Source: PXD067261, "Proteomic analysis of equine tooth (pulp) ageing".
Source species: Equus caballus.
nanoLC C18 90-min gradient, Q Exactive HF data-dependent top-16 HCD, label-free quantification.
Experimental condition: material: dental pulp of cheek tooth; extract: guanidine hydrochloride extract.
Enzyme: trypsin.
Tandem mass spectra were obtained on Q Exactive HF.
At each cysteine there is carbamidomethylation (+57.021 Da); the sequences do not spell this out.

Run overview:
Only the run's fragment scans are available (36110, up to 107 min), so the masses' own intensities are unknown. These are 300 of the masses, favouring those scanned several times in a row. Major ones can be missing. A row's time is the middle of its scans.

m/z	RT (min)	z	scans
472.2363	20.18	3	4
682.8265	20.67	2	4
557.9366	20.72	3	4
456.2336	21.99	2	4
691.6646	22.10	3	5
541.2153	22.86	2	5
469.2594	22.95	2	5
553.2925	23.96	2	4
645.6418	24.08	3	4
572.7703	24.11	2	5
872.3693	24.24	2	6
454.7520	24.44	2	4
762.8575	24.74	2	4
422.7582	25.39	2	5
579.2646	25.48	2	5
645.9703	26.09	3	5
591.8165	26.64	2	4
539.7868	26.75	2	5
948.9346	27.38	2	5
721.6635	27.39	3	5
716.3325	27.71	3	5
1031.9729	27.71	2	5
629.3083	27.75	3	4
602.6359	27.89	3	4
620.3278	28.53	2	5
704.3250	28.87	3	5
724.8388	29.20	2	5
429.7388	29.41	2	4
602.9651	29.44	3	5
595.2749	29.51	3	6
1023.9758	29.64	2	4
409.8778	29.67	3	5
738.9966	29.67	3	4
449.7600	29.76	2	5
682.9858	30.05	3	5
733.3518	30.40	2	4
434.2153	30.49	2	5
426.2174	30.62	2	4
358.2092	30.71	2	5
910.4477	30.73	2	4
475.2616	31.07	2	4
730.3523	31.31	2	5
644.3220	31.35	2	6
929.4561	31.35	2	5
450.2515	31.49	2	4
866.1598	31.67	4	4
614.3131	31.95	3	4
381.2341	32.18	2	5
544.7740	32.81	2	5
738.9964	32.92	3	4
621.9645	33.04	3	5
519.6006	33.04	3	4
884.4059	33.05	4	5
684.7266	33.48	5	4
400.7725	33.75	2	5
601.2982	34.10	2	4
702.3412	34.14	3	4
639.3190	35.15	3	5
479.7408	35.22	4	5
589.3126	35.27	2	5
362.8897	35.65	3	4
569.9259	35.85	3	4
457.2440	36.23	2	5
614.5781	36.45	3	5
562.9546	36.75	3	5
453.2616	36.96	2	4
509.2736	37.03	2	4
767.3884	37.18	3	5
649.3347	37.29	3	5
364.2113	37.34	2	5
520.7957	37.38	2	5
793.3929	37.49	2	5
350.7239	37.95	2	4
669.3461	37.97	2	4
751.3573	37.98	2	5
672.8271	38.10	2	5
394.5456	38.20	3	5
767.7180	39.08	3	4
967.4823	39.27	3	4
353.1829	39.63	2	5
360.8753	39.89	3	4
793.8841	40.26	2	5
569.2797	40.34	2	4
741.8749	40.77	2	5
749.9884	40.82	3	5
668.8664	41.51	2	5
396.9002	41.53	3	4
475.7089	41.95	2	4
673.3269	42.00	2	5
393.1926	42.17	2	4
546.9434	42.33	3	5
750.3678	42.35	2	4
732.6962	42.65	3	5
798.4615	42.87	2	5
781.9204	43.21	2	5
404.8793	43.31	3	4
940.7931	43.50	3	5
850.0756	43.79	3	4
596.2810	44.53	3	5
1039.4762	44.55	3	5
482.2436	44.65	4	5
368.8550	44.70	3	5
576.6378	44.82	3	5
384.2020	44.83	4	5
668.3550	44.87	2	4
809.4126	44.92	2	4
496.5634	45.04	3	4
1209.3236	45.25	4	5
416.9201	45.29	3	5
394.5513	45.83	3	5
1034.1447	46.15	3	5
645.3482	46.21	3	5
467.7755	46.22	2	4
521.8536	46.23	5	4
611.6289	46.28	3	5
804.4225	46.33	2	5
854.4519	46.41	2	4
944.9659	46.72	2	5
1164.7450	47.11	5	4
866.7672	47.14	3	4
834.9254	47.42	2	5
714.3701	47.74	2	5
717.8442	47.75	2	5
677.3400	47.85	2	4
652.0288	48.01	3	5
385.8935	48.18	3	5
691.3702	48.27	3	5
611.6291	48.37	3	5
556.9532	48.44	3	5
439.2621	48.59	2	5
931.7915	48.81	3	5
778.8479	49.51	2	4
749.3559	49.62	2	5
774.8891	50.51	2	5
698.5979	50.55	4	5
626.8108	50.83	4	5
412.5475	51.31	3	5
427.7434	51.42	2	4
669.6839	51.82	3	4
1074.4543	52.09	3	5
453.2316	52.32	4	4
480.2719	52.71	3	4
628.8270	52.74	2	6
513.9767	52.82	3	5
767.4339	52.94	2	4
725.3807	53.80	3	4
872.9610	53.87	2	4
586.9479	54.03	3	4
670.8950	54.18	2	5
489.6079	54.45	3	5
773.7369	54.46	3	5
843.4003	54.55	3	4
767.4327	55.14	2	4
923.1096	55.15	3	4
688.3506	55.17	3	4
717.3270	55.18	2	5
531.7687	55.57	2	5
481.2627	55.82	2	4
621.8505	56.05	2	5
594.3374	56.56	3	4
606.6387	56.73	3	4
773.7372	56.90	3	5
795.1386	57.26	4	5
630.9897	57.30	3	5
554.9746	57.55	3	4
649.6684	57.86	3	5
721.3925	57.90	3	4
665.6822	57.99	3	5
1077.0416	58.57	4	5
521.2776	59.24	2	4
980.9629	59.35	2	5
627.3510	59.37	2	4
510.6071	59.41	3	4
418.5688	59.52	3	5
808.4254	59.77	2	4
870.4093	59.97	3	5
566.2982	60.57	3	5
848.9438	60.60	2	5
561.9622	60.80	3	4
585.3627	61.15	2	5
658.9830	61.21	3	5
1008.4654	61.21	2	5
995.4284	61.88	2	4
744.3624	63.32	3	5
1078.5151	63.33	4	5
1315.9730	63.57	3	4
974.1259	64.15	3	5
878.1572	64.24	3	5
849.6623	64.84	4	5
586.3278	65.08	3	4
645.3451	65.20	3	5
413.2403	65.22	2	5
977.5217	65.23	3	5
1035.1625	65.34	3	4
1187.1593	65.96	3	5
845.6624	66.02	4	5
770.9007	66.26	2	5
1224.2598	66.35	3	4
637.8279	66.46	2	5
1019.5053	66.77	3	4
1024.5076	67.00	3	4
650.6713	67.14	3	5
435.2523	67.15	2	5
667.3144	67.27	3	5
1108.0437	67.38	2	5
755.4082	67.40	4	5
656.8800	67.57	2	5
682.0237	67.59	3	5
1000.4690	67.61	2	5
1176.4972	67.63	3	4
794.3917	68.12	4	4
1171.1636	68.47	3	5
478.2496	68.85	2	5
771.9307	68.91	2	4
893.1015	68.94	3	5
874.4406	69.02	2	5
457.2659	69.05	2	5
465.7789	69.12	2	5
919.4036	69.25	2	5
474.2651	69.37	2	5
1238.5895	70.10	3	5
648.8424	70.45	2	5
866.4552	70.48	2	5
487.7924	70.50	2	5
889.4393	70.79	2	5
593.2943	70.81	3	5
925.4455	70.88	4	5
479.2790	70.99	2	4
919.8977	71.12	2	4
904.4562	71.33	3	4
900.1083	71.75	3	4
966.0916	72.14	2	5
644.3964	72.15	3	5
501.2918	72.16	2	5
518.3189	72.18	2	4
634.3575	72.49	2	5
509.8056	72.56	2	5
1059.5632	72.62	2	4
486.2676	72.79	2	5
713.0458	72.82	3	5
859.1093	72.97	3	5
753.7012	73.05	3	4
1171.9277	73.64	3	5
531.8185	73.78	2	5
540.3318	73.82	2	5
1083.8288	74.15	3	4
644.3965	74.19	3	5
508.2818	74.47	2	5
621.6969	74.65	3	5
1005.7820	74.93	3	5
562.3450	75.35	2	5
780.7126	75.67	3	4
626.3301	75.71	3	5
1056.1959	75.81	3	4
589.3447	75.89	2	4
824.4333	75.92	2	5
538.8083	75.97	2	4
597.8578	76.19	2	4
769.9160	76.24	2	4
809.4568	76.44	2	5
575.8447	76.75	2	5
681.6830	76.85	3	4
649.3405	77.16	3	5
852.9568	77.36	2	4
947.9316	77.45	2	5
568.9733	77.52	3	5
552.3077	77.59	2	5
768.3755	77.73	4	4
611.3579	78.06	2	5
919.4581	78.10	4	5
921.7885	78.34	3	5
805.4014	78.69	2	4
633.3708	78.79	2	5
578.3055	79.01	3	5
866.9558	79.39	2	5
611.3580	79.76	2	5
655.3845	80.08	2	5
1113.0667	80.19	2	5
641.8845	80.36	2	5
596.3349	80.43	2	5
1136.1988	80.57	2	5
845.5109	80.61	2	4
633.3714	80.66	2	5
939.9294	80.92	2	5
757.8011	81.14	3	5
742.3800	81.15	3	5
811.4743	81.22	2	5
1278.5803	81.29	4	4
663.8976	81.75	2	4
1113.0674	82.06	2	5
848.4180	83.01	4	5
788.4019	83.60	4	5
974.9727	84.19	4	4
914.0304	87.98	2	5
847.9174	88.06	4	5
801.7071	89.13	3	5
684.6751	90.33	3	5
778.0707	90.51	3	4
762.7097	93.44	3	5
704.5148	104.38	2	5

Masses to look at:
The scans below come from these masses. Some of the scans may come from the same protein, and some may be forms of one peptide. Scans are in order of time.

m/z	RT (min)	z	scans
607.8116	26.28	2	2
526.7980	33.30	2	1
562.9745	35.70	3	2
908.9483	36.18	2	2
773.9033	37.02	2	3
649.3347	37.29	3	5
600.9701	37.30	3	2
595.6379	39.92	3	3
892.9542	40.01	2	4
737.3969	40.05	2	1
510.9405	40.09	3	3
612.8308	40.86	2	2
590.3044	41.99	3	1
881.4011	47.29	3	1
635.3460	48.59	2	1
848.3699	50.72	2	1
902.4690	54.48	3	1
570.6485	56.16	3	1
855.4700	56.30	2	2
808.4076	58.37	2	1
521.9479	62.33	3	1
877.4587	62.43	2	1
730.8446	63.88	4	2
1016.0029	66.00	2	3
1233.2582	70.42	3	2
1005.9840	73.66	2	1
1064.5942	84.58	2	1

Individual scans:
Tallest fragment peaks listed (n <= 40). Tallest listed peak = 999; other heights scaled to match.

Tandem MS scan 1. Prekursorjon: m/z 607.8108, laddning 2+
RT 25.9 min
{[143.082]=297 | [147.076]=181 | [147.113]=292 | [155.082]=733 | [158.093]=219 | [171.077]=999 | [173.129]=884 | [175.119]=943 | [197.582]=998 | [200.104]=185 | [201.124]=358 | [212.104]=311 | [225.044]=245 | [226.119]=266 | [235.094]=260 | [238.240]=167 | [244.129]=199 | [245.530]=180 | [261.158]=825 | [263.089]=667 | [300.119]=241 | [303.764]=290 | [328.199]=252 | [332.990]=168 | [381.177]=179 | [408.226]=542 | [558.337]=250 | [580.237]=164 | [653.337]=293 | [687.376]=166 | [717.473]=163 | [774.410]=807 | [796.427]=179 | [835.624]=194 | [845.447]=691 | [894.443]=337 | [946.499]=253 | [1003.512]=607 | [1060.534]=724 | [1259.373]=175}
Marked peaks:
y1	175.119
y7	774.410
b2	155.082
y11	1060.534
y8	845.447
y10	1003.512
b3	212.104
y9	946.499
y5	558.337
y1-NH3	158.093
y6	687.376
Sequence: GPGGTASEAQLAR (0.99)
From: Myoferlin (MYOF, F7A3J0)

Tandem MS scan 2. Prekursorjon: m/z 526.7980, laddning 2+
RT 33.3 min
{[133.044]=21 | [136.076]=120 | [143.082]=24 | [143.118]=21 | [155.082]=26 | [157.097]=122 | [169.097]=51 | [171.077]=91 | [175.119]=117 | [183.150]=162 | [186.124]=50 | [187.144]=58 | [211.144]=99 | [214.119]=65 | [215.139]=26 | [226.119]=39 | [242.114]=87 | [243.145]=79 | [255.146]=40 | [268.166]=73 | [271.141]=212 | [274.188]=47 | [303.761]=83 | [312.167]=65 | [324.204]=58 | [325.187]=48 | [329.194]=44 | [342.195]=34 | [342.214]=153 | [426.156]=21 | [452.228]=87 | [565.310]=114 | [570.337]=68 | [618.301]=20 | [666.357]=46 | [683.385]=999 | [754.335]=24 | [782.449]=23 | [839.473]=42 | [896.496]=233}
Marked peaks:
y7	683.385
y10	896.496
b4	271.141
b2	157.097
y1	175.119
int. P[Oxidation]G	171.077
int. P[Oxidation]GA	242.114
a4	243.145
int. LGP	268.166
y6	570.337
b3	214.119
y3-NH3	312.167
a3	186.124
y7-NH3	666.357
y3	329.194
y9	839.473
y2-NH3	255.146
y7++	342.195
int. GP	155.082
int. P[Oxidation]G-CO	143.082
y8	782.449
Sequence: GVGGVP[Oxidation]GALGPR (0.90)
From: Collagen type VIII alpha 1 chain (COL8A1, A0A9L0R2P1)

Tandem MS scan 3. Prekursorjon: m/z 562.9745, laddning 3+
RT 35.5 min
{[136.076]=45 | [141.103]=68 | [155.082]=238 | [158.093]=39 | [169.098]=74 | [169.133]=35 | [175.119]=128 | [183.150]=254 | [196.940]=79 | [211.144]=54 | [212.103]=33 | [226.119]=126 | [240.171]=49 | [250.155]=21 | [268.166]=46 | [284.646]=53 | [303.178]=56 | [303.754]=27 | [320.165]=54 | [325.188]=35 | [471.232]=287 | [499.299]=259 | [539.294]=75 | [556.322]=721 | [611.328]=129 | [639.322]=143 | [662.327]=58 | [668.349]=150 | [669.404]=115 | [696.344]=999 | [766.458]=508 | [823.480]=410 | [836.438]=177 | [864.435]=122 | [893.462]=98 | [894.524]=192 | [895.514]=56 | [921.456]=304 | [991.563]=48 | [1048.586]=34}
Marked peaks:
b8	696.344
y6	556.322
y8	766.458
y9	823.480
b11	921.456
b5	471.232
y5	499.299
int. PI-CO	183.150
int. GP	155.082
y10	894.524
a10	836.438
a8	668.349
b7	639.322
a7	611.328
y1	175.119
int. AGP	226.119
b10	864.435
y7	669.404
a11	893.462
y6-NH3	539.294
int. PA	169.098
int. PA-CO	141.103
y3	303.178
int. PI	211.144
b7++	320.165
b6++	284.646
y11	991.563
int. GPI	268.166
y1-NH3	158.093
int. GPIG	325.188
y12	1048.586
y5++	250.155
Sequence: RGEAGPAGPAGPIGPVGAR (0.99)
From: Collagen type I alpha 1 chain (COL1A1, A0A9L0RB71)

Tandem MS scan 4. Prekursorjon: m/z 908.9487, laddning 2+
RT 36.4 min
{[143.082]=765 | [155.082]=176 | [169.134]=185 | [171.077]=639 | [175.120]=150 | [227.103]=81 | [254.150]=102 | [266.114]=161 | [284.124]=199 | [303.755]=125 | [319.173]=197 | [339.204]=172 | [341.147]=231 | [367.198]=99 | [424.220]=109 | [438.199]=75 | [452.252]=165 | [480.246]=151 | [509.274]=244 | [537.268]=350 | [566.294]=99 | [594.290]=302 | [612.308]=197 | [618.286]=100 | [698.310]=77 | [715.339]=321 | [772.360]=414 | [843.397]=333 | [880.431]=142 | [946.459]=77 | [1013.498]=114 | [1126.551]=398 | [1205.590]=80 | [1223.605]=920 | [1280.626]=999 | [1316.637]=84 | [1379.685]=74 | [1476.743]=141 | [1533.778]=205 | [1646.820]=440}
Marked peaks:
y14	1280.626
y13	1223.605
a2	143.082
b2	171.077
y18	1646.820
y8	772.360
y12	1126.551
b6	537.268
y9	843.397
y7	715.339
b7	594.290
a6	509.274
b4	341.147
y17	1533.778
b3	284.124
y3	319.173
y13++	612.308
int. GP	155.082
int. LAGP	339.204
int. PP[Oxidation]GLA	452.252
b3-H2O	266.114
int. P[Oxidation]P[Oxidation]GPV	480.246
y1	175.120
y19++	880.431
y16	1476.743
y11	1013.498
int. P[Oxidation]GPVG	424.220
int. GPV	254.150
y6	618.286
int. P[Oxidation]GPV	367.198
a7	566.294
int. P[Oxidation]P[Oxidation]	227.103
y13-H2O	1205.590
y7-NH3	698.310
b5	438.199
y15	1379.685
Sequence: GP[Oxidation]P[Oxidation]GPVGPP[Oxidation]GLAGPP[Oxidation]GESGR (0.75)
From: Collagen type I alpha 1 chain (COL1A1, A0A9L0RB71), if the peptide is right

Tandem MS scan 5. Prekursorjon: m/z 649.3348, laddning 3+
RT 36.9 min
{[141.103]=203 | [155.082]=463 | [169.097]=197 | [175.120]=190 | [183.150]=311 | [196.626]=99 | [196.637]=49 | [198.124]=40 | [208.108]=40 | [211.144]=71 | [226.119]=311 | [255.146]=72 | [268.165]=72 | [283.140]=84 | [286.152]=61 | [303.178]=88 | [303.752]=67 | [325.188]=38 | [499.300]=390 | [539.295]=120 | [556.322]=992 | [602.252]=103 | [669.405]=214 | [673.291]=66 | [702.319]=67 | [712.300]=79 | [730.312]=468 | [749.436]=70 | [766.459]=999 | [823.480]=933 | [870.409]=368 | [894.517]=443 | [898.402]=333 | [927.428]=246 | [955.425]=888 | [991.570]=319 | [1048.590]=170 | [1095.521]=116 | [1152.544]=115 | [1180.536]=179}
Compared with scan 3, this peptide measures about 259.08 Da heavier. Shared peaks include scan 3's y5, y6, y7, y8, y9, y10, y11 and y12. Moved by the same mass: scan 3's b5 to 730.312 (b8 here), b7 to 898.402 (b10 here), b8 to 955.425 (b11 here), b11 to 1180.536 (b14 here).
Marked peaks:
y8	766.459
y6	556.322
y9	823.480
b11	955.425
b8	730.312
int. GP	155.082
y10	894.517
y5	499.300
a10	870.409
b10	898.402
y11	991.570
int. PI-CO	183.150
int. AGP	226.119
a11	927.428
y7	669.405
int. PA-CO	141.103
int. PA	169.097
y1	175.120
b14	1180.536
y12	1048.590
y6-NH3	539.295
a14	1152.544
b6	602.252
y3	303.178
int. GPAG	283.140
b8-H2O	712.300
int. GPI	268.165
int. PI	211.144
y8-NH3	749.436
a8	702.319
b7	673.291
y3-NH3	286.152
int. GPIG	325.188
Sequence: SGDRGEAGPAGPAGPIGPVGAR (0.99)
From: Collagen type I alpha 1 chain (COL1A1, A0A9L0RB71)

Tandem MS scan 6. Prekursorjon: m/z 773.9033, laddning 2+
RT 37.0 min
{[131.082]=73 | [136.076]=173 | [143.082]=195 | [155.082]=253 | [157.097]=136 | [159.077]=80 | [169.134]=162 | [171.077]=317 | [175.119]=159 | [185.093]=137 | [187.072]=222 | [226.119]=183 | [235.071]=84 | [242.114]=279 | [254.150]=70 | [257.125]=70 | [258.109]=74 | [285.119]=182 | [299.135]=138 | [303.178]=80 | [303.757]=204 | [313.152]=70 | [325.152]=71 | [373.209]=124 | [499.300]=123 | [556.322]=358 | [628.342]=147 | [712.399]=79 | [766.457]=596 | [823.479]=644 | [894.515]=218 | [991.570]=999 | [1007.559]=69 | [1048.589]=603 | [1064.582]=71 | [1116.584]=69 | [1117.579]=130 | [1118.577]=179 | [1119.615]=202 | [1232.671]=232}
Relative to scan 3, this peptide measures about 140.11 Da lighter. Shared peaks include scan 3's y3, y5, y6, y8, y9, y10, y11 and y12.
Marked peaks:
y11	991.570
y9	823.479
y12	1048.589
y8	766.457
y6	556.322
int. GP[Oxidation]	171.077
int. AGP[Oxidation]	242.114
int. GP	155.082
y14	1232.671
b2	187.072
y10	894.515
int. GP[Oxidation]-CO	143.082
int. AGP	226.119
y1	175.119
int. GP[Oxidation]AG	299.135
int. P[Oxidation]A	185.093
int. VG	157.097
y5	499.300
y3	303.178
a2	159.077
b3	258.109
int. GPV	254.150
int. AGP[Oxidation]A	313.152
Sequence: GEAGP[Oxidation]AGPAGPIGPVGAR (0.75)
From: Collagen type I alpha 1 chain (COL1A1, A0A9L0RB71), if the peptide is right

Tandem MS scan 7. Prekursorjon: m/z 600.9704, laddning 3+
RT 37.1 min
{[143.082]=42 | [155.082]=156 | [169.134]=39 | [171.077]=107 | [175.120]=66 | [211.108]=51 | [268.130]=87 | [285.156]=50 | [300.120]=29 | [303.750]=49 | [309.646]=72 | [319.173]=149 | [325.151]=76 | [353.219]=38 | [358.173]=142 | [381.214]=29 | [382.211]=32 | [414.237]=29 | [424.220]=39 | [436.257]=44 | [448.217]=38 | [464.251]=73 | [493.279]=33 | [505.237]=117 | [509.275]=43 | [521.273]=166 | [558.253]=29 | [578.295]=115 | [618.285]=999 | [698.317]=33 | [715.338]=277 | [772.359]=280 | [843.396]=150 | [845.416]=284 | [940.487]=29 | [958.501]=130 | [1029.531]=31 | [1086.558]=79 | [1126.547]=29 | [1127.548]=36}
Marked peaks:
y6	618.285
b10	845.416
y8	772.359
y7	715.338
b6	521.273
b2	155.082
y9	843.396
y3	319.173
y7++	358.173
b11	958.501
y5	505.237
b7	578.295
int. P[Oxidation]G	171.077
b3	268.130
b13	1086.558
b4	325.151
int. PP[Oxidation]GPV	464.251
y6++	309.646
y1	175.120
int. PP[Oxidation]	211.108
int. PP[Oxidation]GLAG	509.275
int. P[Oxidation]G-CO	143.082
int. P[Oxidation]GPVG	424.220
y4	448.217
y12 13C	1127.548
a6	493.279
y7-NH3	698.317
b12	1029.531
b11-H2O	940.487
int. PP[Oxidation]GL	381.214
y12	1126.547
int. P[Oxidation]GE	300.120
Sequence: GPP[Oxidation]GPVGPP[Oxidation]GLAGPP[Oxidation]GESGR (0.65)
From: Collagen type I alpha 1 chain (COL1A1, A0A9L0RB71), if the peptide is right

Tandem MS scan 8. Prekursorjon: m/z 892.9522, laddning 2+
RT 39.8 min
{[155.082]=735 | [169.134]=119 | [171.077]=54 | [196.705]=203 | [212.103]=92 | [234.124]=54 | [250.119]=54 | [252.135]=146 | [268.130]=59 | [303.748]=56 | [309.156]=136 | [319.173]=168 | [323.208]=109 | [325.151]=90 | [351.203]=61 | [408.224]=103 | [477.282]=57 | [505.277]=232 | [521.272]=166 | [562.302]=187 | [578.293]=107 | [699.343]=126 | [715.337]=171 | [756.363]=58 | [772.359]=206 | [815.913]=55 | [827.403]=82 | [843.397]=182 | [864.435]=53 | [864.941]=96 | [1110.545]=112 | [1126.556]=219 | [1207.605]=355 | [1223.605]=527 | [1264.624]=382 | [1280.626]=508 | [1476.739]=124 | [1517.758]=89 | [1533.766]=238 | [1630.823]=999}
Marked peaks:
y18	1630.823
b2	155.082
y13	1223.605
y14	1280.626
y17	1533.766
b6	505.277
y12	1126.556
y8	772.359
b7	562.302
y9	843.397
y7	715.337
y3	319.173
int. PVGPP[Oxidation]G	521.272
b3	252.135
b4	309.156
y16	1476.739
int. PGPVG	408.224
y19++ 13C	864.941
int. GPP[Oxidation]G	325.151
int. PGPV	351.203
int. GPP[Oxidation]	268.130
a6	477.282
y18++	815.913
b3-H2O	234.124
int. P[Oxidation]G	171.077
y19++	864.435
Sequence: GPPGPVGPP[Oxidation]GLAGPP[Oxidation]GESGR (0.65)
From: Collagen type I alpha 1 chain (COL1A1, A0A9L0RB71), if the peptide is right

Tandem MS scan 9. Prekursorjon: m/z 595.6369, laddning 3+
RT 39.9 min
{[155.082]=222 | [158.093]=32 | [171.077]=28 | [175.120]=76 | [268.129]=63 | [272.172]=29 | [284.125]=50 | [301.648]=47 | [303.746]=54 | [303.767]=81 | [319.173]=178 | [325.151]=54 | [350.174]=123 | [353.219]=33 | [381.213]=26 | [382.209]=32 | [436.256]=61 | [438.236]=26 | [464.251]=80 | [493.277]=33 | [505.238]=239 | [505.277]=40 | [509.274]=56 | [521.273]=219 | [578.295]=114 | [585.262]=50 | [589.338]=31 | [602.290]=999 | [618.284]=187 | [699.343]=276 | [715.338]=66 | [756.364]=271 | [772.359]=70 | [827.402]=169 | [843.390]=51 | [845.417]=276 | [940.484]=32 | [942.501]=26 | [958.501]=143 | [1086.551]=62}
Marked peaks:
y6	602.290
y7	699.343
b10	845.417
y8	756.364
y5	505.238
b2	155.082
b6	521.273
y3	319.173
y9	827.402
b11	958.501
y7++	350.174
b7	578.295
int. PP[Oxidation]GPV	464.251
y1	175.120
b3	268.129
b13	1086.551
int. PP[Oxidation]GLAG	509.274
b4	325.151
y6-NH3	585.262
int. PGE	284.125
y6++	301.648
a6	493.277
y10	940.484
y1-NH3	158.093
int. P[Oxidation]G	171.077
int. PP[Oxidation]GL	381.213
Sequence: GPP[Oxidation]GPVGPP[Oxidation]GLAGPPGESGR (0.65)
From: Collagen type I alpha 1 chain (COL1A1, A0A9L0RB71), if the peptide is right

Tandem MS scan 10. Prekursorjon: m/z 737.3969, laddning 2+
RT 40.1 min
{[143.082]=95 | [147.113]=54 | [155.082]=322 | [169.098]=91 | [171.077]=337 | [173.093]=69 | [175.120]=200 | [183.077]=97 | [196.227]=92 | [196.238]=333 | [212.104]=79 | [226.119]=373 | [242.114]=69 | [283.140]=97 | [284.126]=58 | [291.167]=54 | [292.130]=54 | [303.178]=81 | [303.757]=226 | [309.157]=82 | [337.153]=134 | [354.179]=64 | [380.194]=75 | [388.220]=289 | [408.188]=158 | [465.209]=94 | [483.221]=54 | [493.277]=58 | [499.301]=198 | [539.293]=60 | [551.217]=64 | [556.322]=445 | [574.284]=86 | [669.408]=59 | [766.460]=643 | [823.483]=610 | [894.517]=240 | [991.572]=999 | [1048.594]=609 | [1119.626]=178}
Relative to scan 3, this peptide measures about 213.12 Da lighter. Recurring here: scan 3's y5, y6, y7, y8, y9, y10, y11 and y12. Moved by the same mass: that scan's b8 to 483.221 (b6 here).
Marked peaks:
y11	991.572
y8	766.460
y9	823.483
y12	1048.594
y6	556.322
int. AGP	226.119
int. GP	155.082
y10	894.517
y1	175.120
y5	499.301
y13	1119.626
b5-H2O	408.188
b4-H2O	337.153
b2-H2O	183.077
int. GPAG	283.140
b6-H2O	465.209
int. PA	169.098
y3	303.178
a2	173.093
y6-NH3	539.293
y7	669.408
int. PAGPIG	493.277
b6	483.221
Sequence: EAGPAGPAGPIGPVGAR (0.99)
From: Collagen type I alpha 1 chain (COL1A1, A0A9L0RB71)

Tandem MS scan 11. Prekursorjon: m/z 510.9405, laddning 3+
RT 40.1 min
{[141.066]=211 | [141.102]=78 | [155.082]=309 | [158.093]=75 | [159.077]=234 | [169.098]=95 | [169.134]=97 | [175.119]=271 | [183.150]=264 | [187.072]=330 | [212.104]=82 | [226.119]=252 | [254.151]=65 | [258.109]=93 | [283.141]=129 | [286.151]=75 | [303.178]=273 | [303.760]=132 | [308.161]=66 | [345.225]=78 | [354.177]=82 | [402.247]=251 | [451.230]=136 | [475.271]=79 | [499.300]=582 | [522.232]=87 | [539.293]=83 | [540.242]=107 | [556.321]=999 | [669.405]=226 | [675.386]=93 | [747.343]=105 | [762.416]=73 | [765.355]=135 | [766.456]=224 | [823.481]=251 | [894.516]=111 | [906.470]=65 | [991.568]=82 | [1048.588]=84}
Against scan 10, this peptide measures about 57.02 Da heavier. The peaks in common include that scan's y5, y6, y7, y8, y9, y10, y11 and y12. Moved by the same mass: scan 10's b6 to 540.242 (b7 here).
Marked peaks:
y6	556.321
y5	499.300
b2	187.072
int. GP	155.082
y3	303.178
y1	175.119
int. AGP	226.119
y9	823.481
y4	402.247
a2	159.077
y7	669.405
y8	766.456
int. PAGPAG	451.230
b10	765.355
int. GPAG	283.141
y10	894.516
b7	540.242
b10-H2O	747.343
int. PA	169.098
b3	258.109
b7-H2O	522.232
y12	1048.588
y6-NH3	539.293
y11	991.568
int. PA-CO	141.102
y1-NH3	158.093
y3-NH3	286.151
int. GPV	254.151
Sequence: GEAGPAGPAGPIGPVGAR (0.99)
From: Collagen type I alpha 1 chain (COL1A1, A0A9L0RB71)

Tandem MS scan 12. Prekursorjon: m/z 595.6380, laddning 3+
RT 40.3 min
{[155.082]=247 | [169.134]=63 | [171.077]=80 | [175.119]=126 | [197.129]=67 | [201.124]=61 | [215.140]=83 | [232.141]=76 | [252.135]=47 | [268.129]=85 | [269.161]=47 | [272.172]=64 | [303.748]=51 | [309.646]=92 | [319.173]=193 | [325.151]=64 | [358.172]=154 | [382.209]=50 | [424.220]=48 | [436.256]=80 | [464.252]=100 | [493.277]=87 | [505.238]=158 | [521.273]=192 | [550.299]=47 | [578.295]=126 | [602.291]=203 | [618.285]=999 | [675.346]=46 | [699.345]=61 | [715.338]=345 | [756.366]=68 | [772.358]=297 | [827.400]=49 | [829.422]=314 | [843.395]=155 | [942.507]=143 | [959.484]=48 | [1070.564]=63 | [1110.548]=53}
Marked peaks:
y6	618.285
y7	715.338
b10	829.422
y8	772.358
b2	155.082
y3	319.173
b6	521.273
y5	505.238
y9	843.395
y7++	358.172
b11	942.507
b7	578.295
y1	175.119
int. PP[Oxidation]GPV	464.252
y6++	309.646
a6	493.277
b3	268.129
int. P[Oxidation]G	171.077
int. PPGLA	436.256
y2	232.141
int. PV	197.129
b4	325.151
int. PV-CO	169.134
b13	1070.564
y12	1110.548
int. P[Oxidation]GPVG	424.220
int. GPP	252.135
a7	550.299
b8	675.346
Sequence: GPP[Oxidation]GPVGPPGLAGPP[Oxidation]GESGR (0.70)
From: Collagen type I alpha 1 chain (COL1A1, A0A9L0RB71), if the peptide is right

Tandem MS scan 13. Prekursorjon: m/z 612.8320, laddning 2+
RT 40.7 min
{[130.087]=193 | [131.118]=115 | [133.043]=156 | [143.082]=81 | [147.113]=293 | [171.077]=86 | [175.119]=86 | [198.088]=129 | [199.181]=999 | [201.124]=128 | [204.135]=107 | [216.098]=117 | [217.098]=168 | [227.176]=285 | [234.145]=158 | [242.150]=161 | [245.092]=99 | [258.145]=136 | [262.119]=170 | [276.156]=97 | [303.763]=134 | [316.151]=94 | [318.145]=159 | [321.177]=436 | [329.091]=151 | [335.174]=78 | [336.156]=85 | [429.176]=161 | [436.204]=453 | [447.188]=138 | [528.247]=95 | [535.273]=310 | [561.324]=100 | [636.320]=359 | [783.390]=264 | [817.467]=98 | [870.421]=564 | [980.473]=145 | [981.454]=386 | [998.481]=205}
Marked peaks:
a2	199.181
y8	870.421
y4	436.204
y3	321.177
y9-NH3	981.454
y6	636.320
y5	535.273
y1	147.113
b2	227.176
y7	783.390
y9	998.481
y1-NH3	130.087
int. LQ	242.150
int. SFT-H2O	318.145
y2	234.145
y9-H2O	980.473
int. QS-H2O	198.088
int. TV	201.124
int. QS	216.098
int. TVD	316.151
int. SFT	336.156
Sequence: ILQSFTVDSSK (0.99)
From: Filamin B (FLNB, A0A5F5PVA4)

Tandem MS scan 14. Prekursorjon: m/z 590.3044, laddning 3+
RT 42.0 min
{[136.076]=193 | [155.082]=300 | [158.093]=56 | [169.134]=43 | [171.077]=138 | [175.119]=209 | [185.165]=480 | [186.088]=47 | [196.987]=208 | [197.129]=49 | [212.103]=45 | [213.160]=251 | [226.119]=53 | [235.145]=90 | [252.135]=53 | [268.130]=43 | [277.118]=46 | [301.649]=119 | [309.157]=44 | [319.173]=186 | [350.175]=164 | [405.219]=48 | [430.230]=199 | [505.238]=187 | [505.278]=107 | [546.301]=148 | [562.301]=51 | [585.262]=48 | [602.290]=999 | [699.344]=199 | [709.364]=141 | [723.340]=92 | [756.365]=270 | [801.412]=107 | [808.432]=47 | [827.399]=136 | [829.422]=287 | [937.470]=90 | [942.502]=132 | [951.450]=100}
Marked peaks:
y6	602.290
b2	155.082
b10	829.422
y8	756.365
y1	175.119
y7	699.344
y5	505.238
y3	319.173
y7++	350.175
int. P[Oxidation]G	171.077
y9	827.399
b11	942.502
y6++	301.649
b6	505.278
y1-NH3	158.093
int. AGP	226.119
b3	252.135
b7	562.301
int. PV	197.129
y6-NH3	585.262
b4	309.157
int. GPP[Oxidation]	268.130
int. PV-CO	169.134
Sequence: GPPGPVGPP[Oxidation]GLAGPPGESGR (0.70)
From: Collagen type I alpha 1 chain (COL1A1, A0A9L0RB71), if the peptide is right

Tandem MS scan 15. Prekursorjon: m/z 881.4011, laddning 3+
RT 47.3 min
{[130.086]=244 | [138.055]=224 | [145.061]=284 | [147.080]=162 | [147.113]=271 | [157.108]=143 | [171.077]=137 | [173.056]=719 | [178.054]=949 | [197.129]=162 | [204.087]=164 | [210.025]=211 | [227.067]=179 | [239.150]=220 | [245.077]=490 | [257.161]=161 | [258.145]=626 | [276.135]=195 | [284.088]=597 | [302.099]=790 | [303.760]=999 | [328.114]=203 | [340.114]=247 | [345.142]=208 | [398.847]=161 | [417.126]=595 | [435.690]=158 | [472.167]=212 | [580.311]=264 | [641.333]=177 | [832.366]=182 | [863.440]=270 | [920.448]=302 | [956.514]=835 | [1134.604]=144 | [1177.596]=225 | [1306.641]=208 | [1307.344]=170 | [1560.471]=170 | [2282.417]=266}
Marked peaks:
b3	302.099
b2	173.056
y2-NH3	258.145
b3-H2O	284.088
b4	417.126
y9	920.448
a2	145.061
y1	147.113
y5	580.311
y1-NH3	130.086
y11	1177.596
int. TQD	345.142
y12	1306.641
y2-H2O	257.161
Sequence: DGEDVTQDTEFVETRPAGDGTFQK (0.85)

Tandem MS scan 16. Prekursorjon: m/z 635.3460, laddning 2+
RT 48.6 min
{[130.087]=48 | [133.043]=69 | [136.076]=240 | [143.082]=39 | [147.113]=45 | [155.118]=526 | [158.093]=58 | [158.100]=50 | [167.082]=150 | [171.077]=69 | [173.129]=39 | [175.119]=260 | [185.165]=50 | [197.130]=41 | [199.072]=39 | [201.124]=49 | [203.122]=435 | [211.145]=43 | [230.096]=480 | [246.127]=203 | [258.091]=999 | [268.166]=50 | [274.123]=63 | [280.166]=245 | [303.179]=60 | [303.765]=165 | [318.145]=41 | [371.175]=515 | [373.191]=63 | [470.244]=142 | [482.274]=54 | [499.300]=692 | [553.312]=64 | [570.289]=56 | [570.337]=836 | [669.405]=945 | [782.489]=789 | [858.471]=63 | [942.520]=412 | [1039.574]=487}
Marked peaks:
int. PC	258.091
y7	669.405
y6	570.337
y8	782.489
y5	499.300
int. PCL	371.175
y10	1039.574
int. PC-CO	230.096
a2	203.122
y9	942.520
y1	175.119
int. CL-CO	246.127
int. PCLV	470.244
Imm-C(cam)	133.043
y6-NH3	553.312
int. CL	274.123
int. CLV	373.191
y3	303.179
y1-NH3	158.093
y5-NH3	482.274
int. VAP	268.166
int. PV	197.130
Sequence: VMPCLVAPVAGR (0.99)
From: Filamin B (FLNB, A0A5F5PVA4)

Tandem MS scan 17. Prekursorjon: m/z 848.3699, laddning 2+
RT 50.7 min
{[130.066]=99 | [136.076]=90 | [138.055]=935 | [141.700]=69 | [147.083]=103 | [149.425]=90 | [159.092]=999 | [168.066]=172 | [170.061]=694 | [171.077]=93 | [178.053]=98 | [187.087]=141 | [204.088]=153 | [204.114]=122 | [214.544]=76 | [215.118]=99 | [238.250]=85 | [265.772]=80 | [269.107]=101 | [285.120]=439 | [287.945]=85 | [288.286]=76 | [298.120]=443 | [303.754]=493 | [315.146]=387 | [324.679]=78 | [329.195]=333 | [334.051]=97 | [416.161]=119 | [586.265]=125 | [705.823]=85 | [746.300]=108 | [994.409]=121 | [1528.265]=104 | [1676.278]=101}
Marked peaks:
Imm-W	159.092
b2-NH3	298.120
y2	285.120
b2	315.146
y5	586.265
y8	994.409
y3	416.161
y6	746.300
Sequence: WQQGTTFTCAVMHE (0.90)
From: Immunoglobulin heavy constant mu (IGHM, A0A5F5PLA4)

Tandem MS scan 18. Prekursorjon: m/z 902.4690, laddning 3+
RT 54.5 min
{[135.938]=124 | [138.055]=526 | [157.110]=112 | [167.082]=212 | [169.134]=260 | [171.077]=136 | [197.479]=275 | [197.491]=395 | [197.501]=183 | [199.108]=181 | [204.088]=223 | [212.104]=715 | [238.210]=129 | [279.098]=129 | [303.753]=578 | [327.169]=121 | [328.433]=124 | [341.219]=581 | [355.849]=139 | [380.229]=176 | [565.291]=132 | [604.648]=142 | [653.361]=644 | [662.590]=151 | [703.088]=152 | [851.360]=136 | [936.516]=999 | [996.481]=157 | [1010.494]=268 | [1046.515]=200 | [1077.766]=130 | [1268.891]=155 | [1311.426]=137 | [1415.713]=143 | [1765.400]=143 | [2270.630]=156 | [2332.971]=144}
Marked peaks:
y9	936.516
y6	653.361
y3	341.219
b2	279.098
Sequence: YDIPATAATATSPTPNPVPSVPTNPPK at M+1 (0.60)
From: Host cell factor 1 (HCFC1, F6TVL2), if the peptide is right

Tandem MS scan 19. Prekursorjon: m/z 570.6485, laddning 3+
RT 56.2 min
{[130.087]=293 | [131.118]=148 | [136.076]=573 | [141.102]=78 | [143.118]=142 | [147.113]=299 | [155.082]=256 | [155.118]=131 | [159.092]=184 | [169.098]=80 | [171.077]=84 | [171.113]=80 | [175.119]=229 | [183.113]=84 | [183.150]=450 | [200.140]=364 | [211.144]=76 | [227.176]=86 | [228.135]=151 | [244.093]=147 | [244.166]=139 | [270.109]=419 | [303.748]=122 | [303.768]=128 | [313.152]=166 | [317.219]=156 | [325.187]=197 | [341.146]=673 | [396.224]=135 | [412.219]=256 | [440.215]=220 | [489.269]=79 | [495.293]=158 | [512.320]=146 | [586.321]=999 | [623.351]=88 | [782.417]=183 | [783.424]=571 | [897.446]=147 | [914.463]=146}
Marked peaks:
y6	586.321
int. PGDA	341.146
int. PGD	270.109
y1	147.113
y1-NH3	130.087
int. PGDAV	440.215
int. PLN	325.187
b5	495.293
y3	317.219
b9-NH3	897.446
int. GDA	244.093
b4	396.224
b6	623.351
b2	169.098
y5	489.269
a2	141.102
Sequence: APLNVQFSGPLPGDAVK (0.99)
From: Filamin B (FLNB, A0A5F5PVA4)

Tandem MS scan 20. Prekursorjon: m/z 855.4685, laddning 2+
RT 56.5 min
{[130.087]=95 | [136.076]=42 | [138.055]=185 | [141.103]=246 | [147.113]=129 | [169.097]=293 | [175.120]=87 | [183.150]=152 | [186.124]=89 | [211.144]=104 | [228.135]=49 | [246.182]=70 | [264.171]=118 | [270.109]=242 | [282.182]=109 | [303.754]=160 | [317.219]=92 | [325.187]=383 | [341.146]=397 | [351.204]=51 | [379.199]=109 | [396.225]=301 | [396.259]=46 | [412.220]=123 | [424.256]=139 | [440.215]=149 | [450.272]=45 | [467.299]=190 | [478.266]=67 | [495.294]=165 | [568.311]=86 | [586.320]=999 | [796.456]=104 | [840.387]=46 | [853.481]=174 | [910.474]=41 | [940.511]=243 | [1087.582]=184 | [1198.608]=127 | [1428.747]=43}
Same neutral mass as scan 19, at another charge and at about the same time. Recurring here: scan 19's b2, b4, b5, y1, y3 and y6.
Marked peaks:
y6	586.320
int. PGDA	341.146
int. PLN	325.187
b4	396.225
b2	169.097
a2	141.103
y10	940.511
int. PGD	270.109
a5	467.299
y11	1087.582
y9	853.481
b5	495.294
int. PL-CO	183.150
int. PGDAV	440.215
int. PLNV	424.256
y1	147.113
y12-NH3	1198.608
b3-H2O	264.171
b3	282.182
b4-NH3	379.199
int. PL	211.144
y8	796.456
y1-NH3	130.087
y3	317.219
y6-H2O	568.311
y2	246.182
b5-NH3	478.266
int. LN	228.135
y14	1428.747
Sequence: APLNVQFSGPLPGDAVK (0.99)
From: Filamin B (FLNB, A0A5F5PVA4)

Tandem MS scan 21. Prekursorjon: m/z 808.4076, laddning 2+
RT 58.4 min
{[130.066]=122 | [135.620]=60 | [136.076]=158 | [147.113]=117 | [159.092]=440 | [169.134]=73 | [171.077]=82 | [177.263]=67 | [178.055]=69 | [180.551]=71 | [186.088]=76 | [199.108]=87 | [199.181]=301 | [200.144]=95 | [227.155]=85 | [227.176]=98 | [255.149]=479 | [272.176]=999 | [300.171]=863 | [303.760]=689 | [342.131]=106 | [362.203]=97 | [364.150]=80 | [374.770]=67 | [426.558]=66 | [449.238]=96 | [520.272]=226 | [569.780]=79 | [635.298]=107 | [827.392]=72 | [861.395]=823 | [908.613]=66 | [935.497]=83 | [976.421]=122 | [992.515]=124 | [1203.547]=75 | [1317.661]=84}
Marked peaks:
a2	272.176
b2	300.171
y9	861.395
Imm-W	159.092
int. LL-CO	199.181
y6	520.272
y10	976.421
y1	147.113
y7	635.298
int. DPE	342.131
int. LL	227.176
y4	362.203
y5	449.238
y12	1203.547
Sequence: WLLLNDPEDASSGAK (0.99)
From: Myoferlin (MYOF, F7A3J0)

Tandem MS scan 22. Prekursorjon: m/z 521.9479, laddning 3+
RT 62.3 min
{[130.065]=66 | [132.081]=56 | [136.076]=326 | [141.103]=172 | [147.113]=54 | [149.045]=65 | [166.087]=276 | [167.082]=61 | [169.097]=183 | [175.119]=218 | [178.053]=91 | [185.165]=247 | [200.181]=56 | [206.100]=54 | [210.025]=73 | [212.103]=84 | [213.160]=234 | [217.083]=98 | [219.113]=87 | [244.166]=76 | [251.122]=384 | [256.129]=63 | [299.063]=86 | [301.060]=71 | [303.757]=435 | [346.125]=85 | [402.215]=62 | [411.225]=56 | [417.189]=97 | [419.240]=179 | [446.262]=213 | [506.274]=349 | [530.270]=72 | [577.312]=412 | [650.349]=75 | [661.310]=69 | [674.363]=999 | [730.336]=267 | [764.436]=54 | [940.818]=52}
Marked peaks:
y6	674.363
y5	577.312
y4	506.274
a2	185.165
b2	213.160
y1	175.119
int. PA	169.097
y3	419.240
int. PA-CO	141.103
int. SE	217.083
int. FA	219.113
int. SEE	346.125
int. PAS	256.129
y3-NH3	402.215
int. EIPA	411.225
Sequence: VLFASEEIPASPFR at M+1 (0.90)
From: Filamin B (FLNB, A0A5F5PVA4)

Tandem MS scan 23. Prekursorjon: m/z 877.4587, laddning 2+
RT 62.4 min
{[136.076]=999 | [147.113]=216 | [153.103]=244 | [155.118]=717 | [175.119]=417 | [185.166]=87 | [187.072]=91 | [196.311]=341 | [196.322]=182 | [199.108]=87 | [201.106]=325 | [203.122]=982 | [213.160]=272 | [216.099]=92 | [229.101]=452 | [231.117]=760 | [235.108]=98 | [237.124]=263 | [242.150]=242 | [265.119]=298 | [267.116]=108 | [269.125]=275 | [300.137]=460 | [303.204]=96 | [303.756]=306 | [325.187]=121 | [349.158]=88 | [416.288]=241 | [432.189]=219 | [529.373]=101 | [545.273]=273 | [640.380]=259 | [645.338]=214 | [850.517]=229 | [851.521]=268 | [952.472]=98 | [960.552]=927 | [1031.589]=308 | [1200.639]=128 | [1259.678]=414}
Marked peaks:
Imm-Y	136.076
a2	203.122
y9	960.552
b2	231.117
int. PMA	300.137
int. PM	229.101
y12	1259.678
int. PM-CO	201.106
y10	1031.589
int. YT	265.119
int. PGN	269.125
int. PGNYL	545.273
int. YT-CO	237.124
y4	416.288
int. PGNY	432.189
y1	147.113
y5	529.373
y3	303.204
int. TP	199.108
Sequence: VMYTPMAPGNYLIGVK (0.99)
From: Filamin B (FLNB, A0A5F5PVA4)

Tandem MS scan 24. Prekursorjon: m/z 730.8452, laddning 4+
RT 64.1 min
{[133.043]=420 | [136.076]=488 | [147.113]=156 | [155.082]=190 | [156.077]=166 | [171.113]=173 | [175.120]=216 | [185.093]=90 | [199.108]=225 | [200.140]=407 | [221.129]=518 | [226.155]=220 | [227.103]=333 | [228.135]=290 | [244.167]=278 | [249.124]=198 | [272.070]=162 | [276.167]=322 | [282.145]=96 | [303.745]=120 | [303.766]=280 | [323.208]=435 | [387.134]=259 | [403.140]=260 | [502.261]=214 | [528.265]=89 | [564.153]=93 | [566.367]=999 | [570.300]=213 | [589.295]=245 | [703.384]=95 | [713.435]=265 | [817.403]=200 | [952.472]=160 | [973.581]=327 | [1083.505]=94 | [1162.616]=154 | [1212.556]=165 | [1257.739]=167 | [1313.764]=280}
Marked peaks:
y5	566.367
int. PPK	323.208
Imm-C(cam)	133.043
y8	973.581
y12	1313.764
y2	244.167
y6	713.435
int. CPE	387.134
y2-H2O	226.155
b2-H2O	272.070
y1	147.113
b5	564.153
Sequence: ECGGCPTCPECLSVGPSVFIFPPKPK (0.90)
From: a variant or close relative of Immunoglobulin heavy constant mu (IGHM, A0A5F5PLA4)

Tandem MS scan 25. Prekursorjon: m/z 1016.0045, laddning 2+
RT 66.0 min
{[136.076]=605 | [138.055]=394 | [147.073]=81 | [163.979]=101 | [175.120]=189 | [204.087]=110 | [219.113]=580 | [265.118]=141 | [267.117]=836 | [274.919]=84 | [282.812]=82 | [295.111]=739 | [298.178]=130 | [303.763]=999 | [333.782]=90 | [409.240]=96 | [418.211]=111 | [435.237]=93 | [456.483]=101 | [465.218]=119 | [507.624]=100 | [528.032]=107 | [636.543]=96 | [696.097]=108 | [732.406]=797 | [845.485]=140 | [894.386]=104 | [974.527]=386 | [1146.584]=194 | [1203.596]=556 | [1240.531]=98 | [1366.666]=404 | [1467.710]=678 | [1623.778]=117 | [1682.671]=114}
Marked peaks:
a2	267.117
y6	732.406
b2	295.111
y13	1467.710
Imm-Y	136.076
y11	1203.596
y12	1366.666
y8	974.527
y10	1146.584
y1	175.120
int. TY	265.118
y7	845.485
int. PLS	298.178
b4	465.218
y15	1623.778
y3-NH3	418.211
y3	435.237
Sequence: YMIGVTYGGDEIPLSPYR (0.99)
From: Filamin B (FLNB, A0A5F5PVA4)

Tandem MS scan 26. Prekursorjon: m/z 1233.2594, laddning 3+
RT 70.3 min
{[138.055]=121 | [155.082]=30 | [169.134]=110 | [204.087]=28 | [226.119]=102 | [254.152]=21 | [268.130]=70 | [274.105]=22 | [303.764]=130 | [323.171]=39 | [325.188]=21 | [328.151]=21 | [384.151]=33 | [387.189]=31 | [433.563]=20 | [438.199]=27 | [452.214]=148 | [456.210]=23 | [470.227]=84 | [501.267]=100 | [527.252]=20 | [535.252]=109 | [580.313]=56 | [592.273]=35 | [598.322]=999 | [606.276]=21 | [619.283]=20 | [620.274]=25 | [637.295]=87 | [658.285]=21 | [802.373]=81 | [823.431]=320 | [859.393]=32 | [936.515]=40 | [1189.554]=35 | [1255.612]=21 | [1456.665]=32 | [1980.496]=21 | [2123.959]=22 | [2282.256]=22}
Marked peaks:
y5	598.322
y7	823.431
int. PPQE	452.214
int. PP[Oxidation]GPP[Oxidation]G	535.252
int. PQ	226.119
y4	501.267
b8-H2O	637.295
int. GPP[Oxidation]	268.130
y5-H2O	580.313
y8	936.515
int. PQP	323.171
b14	1189.554
b5-H2O	384.151
b17	1456.665
y3-NH3	387.189
int. GP	155.082
int. P[Oxidation]GPP[Oxidation]G	438.199
b3	274.105
int. GPV	254.152
int. AGPV	325.188
Sequence: TGDAGPVGPP[Oxidation]GPP[Oxidation]GP[Oxidation]PGP[Oxidation]PGPPSGGFDFSFLPQPPQEK (0.10) / TGDAGPVGP[Oxidation]P[Oxidation]GPPGPP[Oxidation]GP[Oxidation]PGPPSGGFDFSFLPQPPQEK (0.10) / TGDAGPVGP[Oxidation]P[Oxidation]GPPGP[Oxidation]PGPP[Oxidation]GPPSGGFDFSFLPQPPQEK (0.10)
Too few site-determining ions to place the modification firmly.
From: Collagen type I alpha 1 chain (COL1A1, A0A9L0RB71), if the peptide is right

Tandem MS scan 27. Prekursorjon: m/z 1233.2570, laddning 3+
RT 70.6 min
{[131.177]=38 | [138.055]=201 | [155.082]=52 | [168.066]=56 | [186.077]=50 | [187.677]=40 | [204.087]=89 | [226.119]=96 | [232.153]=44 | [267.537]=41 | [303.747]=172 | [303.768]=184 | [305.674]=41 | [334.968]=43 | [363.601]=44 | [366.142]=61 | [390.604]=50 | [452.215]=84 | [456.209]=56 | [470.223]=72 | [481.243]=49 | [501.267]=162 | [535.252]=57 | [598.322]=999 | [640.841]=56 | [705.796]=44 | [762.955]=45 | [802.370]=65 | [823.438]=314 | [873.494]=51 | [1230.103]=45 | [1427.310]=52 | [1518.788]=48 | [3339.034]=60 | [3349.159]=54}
Marked peaks: -
Sequence: no confident match

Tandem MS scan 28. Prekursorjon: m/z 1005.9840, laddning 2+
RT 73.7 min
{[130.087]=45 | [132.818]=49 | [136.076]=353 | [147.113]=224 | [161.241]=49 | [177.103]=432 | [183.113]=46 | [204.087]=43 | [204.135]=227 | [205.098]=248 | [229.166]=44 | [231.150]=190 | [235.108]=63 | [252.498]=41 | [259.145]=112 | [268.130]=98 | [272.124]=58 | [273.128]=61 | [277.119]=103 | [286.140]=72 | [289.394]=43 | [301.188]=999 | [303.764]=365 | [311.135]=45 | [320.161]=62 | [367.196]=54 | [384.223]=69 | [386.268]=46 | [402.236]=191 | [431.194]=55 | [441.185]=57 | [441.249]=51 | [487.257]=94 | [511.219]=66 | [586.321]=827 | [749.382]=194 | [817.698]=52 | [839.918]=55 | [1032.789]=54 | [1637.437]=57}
Marked peaks:
y3	301.188
y6	586.321
a2	177.103
Imm-Y	136.076
b2	205.098
y2	204.135
y1	147.113
y7	749.382
y4	402.236
int. FE	277.119
int. LDG	286.140
y4-H2O	384.223
int. YAFE	511.219
int. YA	235.108
int. GVY	320.161
int. DGV	272.124
y1-NH3	130.087
Sequence: GFLDGVYAFEYYPSTPGK (0.90)
From: Filamin B (FLNB, A0A5F5PVA4)

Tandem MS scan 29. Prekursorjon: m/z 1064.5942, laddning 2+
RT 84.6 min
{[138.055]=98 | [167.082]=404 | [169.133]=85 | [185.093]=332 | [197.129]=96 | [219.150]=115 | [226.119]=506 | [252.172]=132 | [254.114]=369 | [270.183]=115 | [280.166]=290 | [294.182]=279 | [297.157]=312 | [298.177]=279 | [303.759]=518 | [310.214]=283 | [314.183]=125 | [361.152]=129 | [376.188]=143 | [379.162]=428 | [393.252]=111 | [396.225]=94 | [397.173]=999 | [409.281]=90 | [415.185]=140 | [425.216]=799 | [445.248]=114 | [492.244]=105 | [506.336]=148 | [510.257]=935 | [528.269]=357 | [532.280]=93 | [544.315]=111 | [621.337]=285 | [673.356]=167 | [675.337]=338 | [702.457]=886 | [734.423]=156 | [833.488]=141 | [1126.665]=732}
Marked peaks:
b4-H2O	397.173
b5-H2O	510.257
y6	702.457
int. PQAQ	425.216
y10	1126.665
int. PQ	226.119
int. SP-H2O	167.082
b5	528.269
b6	675.337
int. SP	185.093
int. PQA	297.157
int. PSI-H2O	280.166
int. PQAQPV	621.337
int. PVL	310.214
y2	294.182
int. PSI	298.177
int. PSIFVE	673.356
y4	506.336
int. FVE	376.188
b4	415.185
int. PSIF	445.248
int. PSIFV	544.315
y3	393.252
int. VP	197.129
int. VPQA	396.225
int. PVLV	409.281
int. VP-CO	169.133
Sequence: [Acetyl]-TSPSIFVEVPQAQPVLVFK (0.90)
From: Aspartate aminotransferase, cytoplasmic (GOT1, P08906)

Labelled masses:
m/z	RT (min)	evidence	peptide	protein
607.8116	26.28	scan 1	GPGGTASEAQLAR	MYOF
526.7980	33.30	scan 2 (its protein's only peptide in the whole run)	GVGGVP[Oxidation]GALGPR	COL8A1 (rests on one peptide)
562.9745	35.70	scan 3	RGEAGPAGPAGPIGPVGAR	COL1A1
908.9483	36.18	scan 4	GP[Oxidation]P[Oxidation]GPVGPP[Oxidation]GLAGPP[Oxidation]GESGR (uncertain)	COL1A1, if the peptide is right
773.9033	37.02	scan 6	GEAGP[Oxidation]AGPAGPIGPVGAR (uncertain)	COL1A1, if the peptide is right
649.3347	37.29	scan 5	SGDRGEAGPAGPAGPIGPVGAR	COL1A1
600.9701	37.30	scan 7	GPP[Oxidation]GPVGPP[Oxidation]GLAGPP[Oxidation]GESGR (uncertain)	COL1A1, if the peptide is right
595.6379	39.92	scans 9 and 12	GPP[Oxidation]GPVGPPGLAGPP[Oxidation]GESGR (uncertain)	COL1A1, if the peptide is right
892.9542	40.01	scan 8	GPPGPVGPP[Oxidation]GLAGPP[Oxidation]GESGR (uncertain)	COL1A1, if the peptide is right
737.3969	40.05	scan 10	EAGPAGPAGPIGPVGAR	COL1A1
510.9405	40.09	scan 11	GEAGPAGPAGPIGPVGAR	COL1A1
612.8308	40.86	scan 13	ILQSFTVDSSK	FLNB
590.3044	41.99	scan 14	GPPGPVGPP[Oxidation]GLAGPPGESGR (uncertain)	COL1A1, if the peptide is right
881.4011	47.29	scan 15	DGEDVTQDTEFVETRPAGDGTFQK	-
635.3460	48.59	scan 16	VMPCLVAPVAGR	FLNB
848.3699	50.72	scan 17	WQQGTTFTCAVMHE	IGHM
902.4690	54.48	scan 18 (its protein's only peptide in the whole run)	YDIPATAATATSPTPNPVPSVPTNPPK at M+1 (uncertain)	HCFC1, if the peptide is right (rests on one peptide)
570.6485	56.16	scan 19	APLNVQFSGPLPGDAVK	FLNB
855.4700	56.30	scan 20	APLNVQFSGPLPGDAVK	FLNB
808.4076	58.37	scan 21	WLLLNDPEDASSGAK	MYOF
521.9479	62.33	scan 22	VLFASEEIPASPFR at M+1	FLNB
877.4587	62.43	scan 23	VMYTPMAPGNYLIGVK	FLNB
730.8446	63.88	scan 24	ECGGCPTCPECLSVGPSVFIFPPKPK	a variant or close relative of IGHM
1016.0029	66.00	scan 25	YMIGVTYGGDEIPLSPYR	FLNB
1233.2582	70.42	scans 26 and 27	TGDAGPVGPP[Oxidation]GPP[Oxidation]GP[Oxidation]PGP[Oxidation]PGPPSGGFDFSFLPQPPQEK (only a guess)	COL1A1, if the peptide is right
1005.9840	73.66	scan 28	GFLDGVYAFEYYPSTPGK	FLNB
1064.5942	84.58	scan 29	[Acetyl]-TSPSIFVEVPQAQPVLVFK	GOT1

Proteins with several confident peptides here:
- Scans 1 and 21: 2 peptides of Myoferlin (MYOF, F7A3J0). These scans cover residues 168-180 and 298-312 of its 2080 residues.
- Scans 3, 5, 10 and 11: 4 peptides of Collagen type I alpha 1 chain (COL1A1, A0A9L0RB71). These scans cover residues 1054-1075 of its 1455 residues. Scans 4, 6, 7, 8, 9, 12, 14 and 26 may belong here too.
- Scans 13, 16, 19, 20, 22, 23, 25 and 28: 7 peptides of Filamin B (FLNB, A0A5F5PVA4). These scans cover residues 505-522, 823-836, 878-894, 988-999, 1439-1449, 1619-1636 and 2471-2486 of its 2633 residues.
- Scans 17 and 24: 2 peptides of Immunoglobulin heavy constant mu (IGHM, A0A5F5PLA4) or of its close relatives.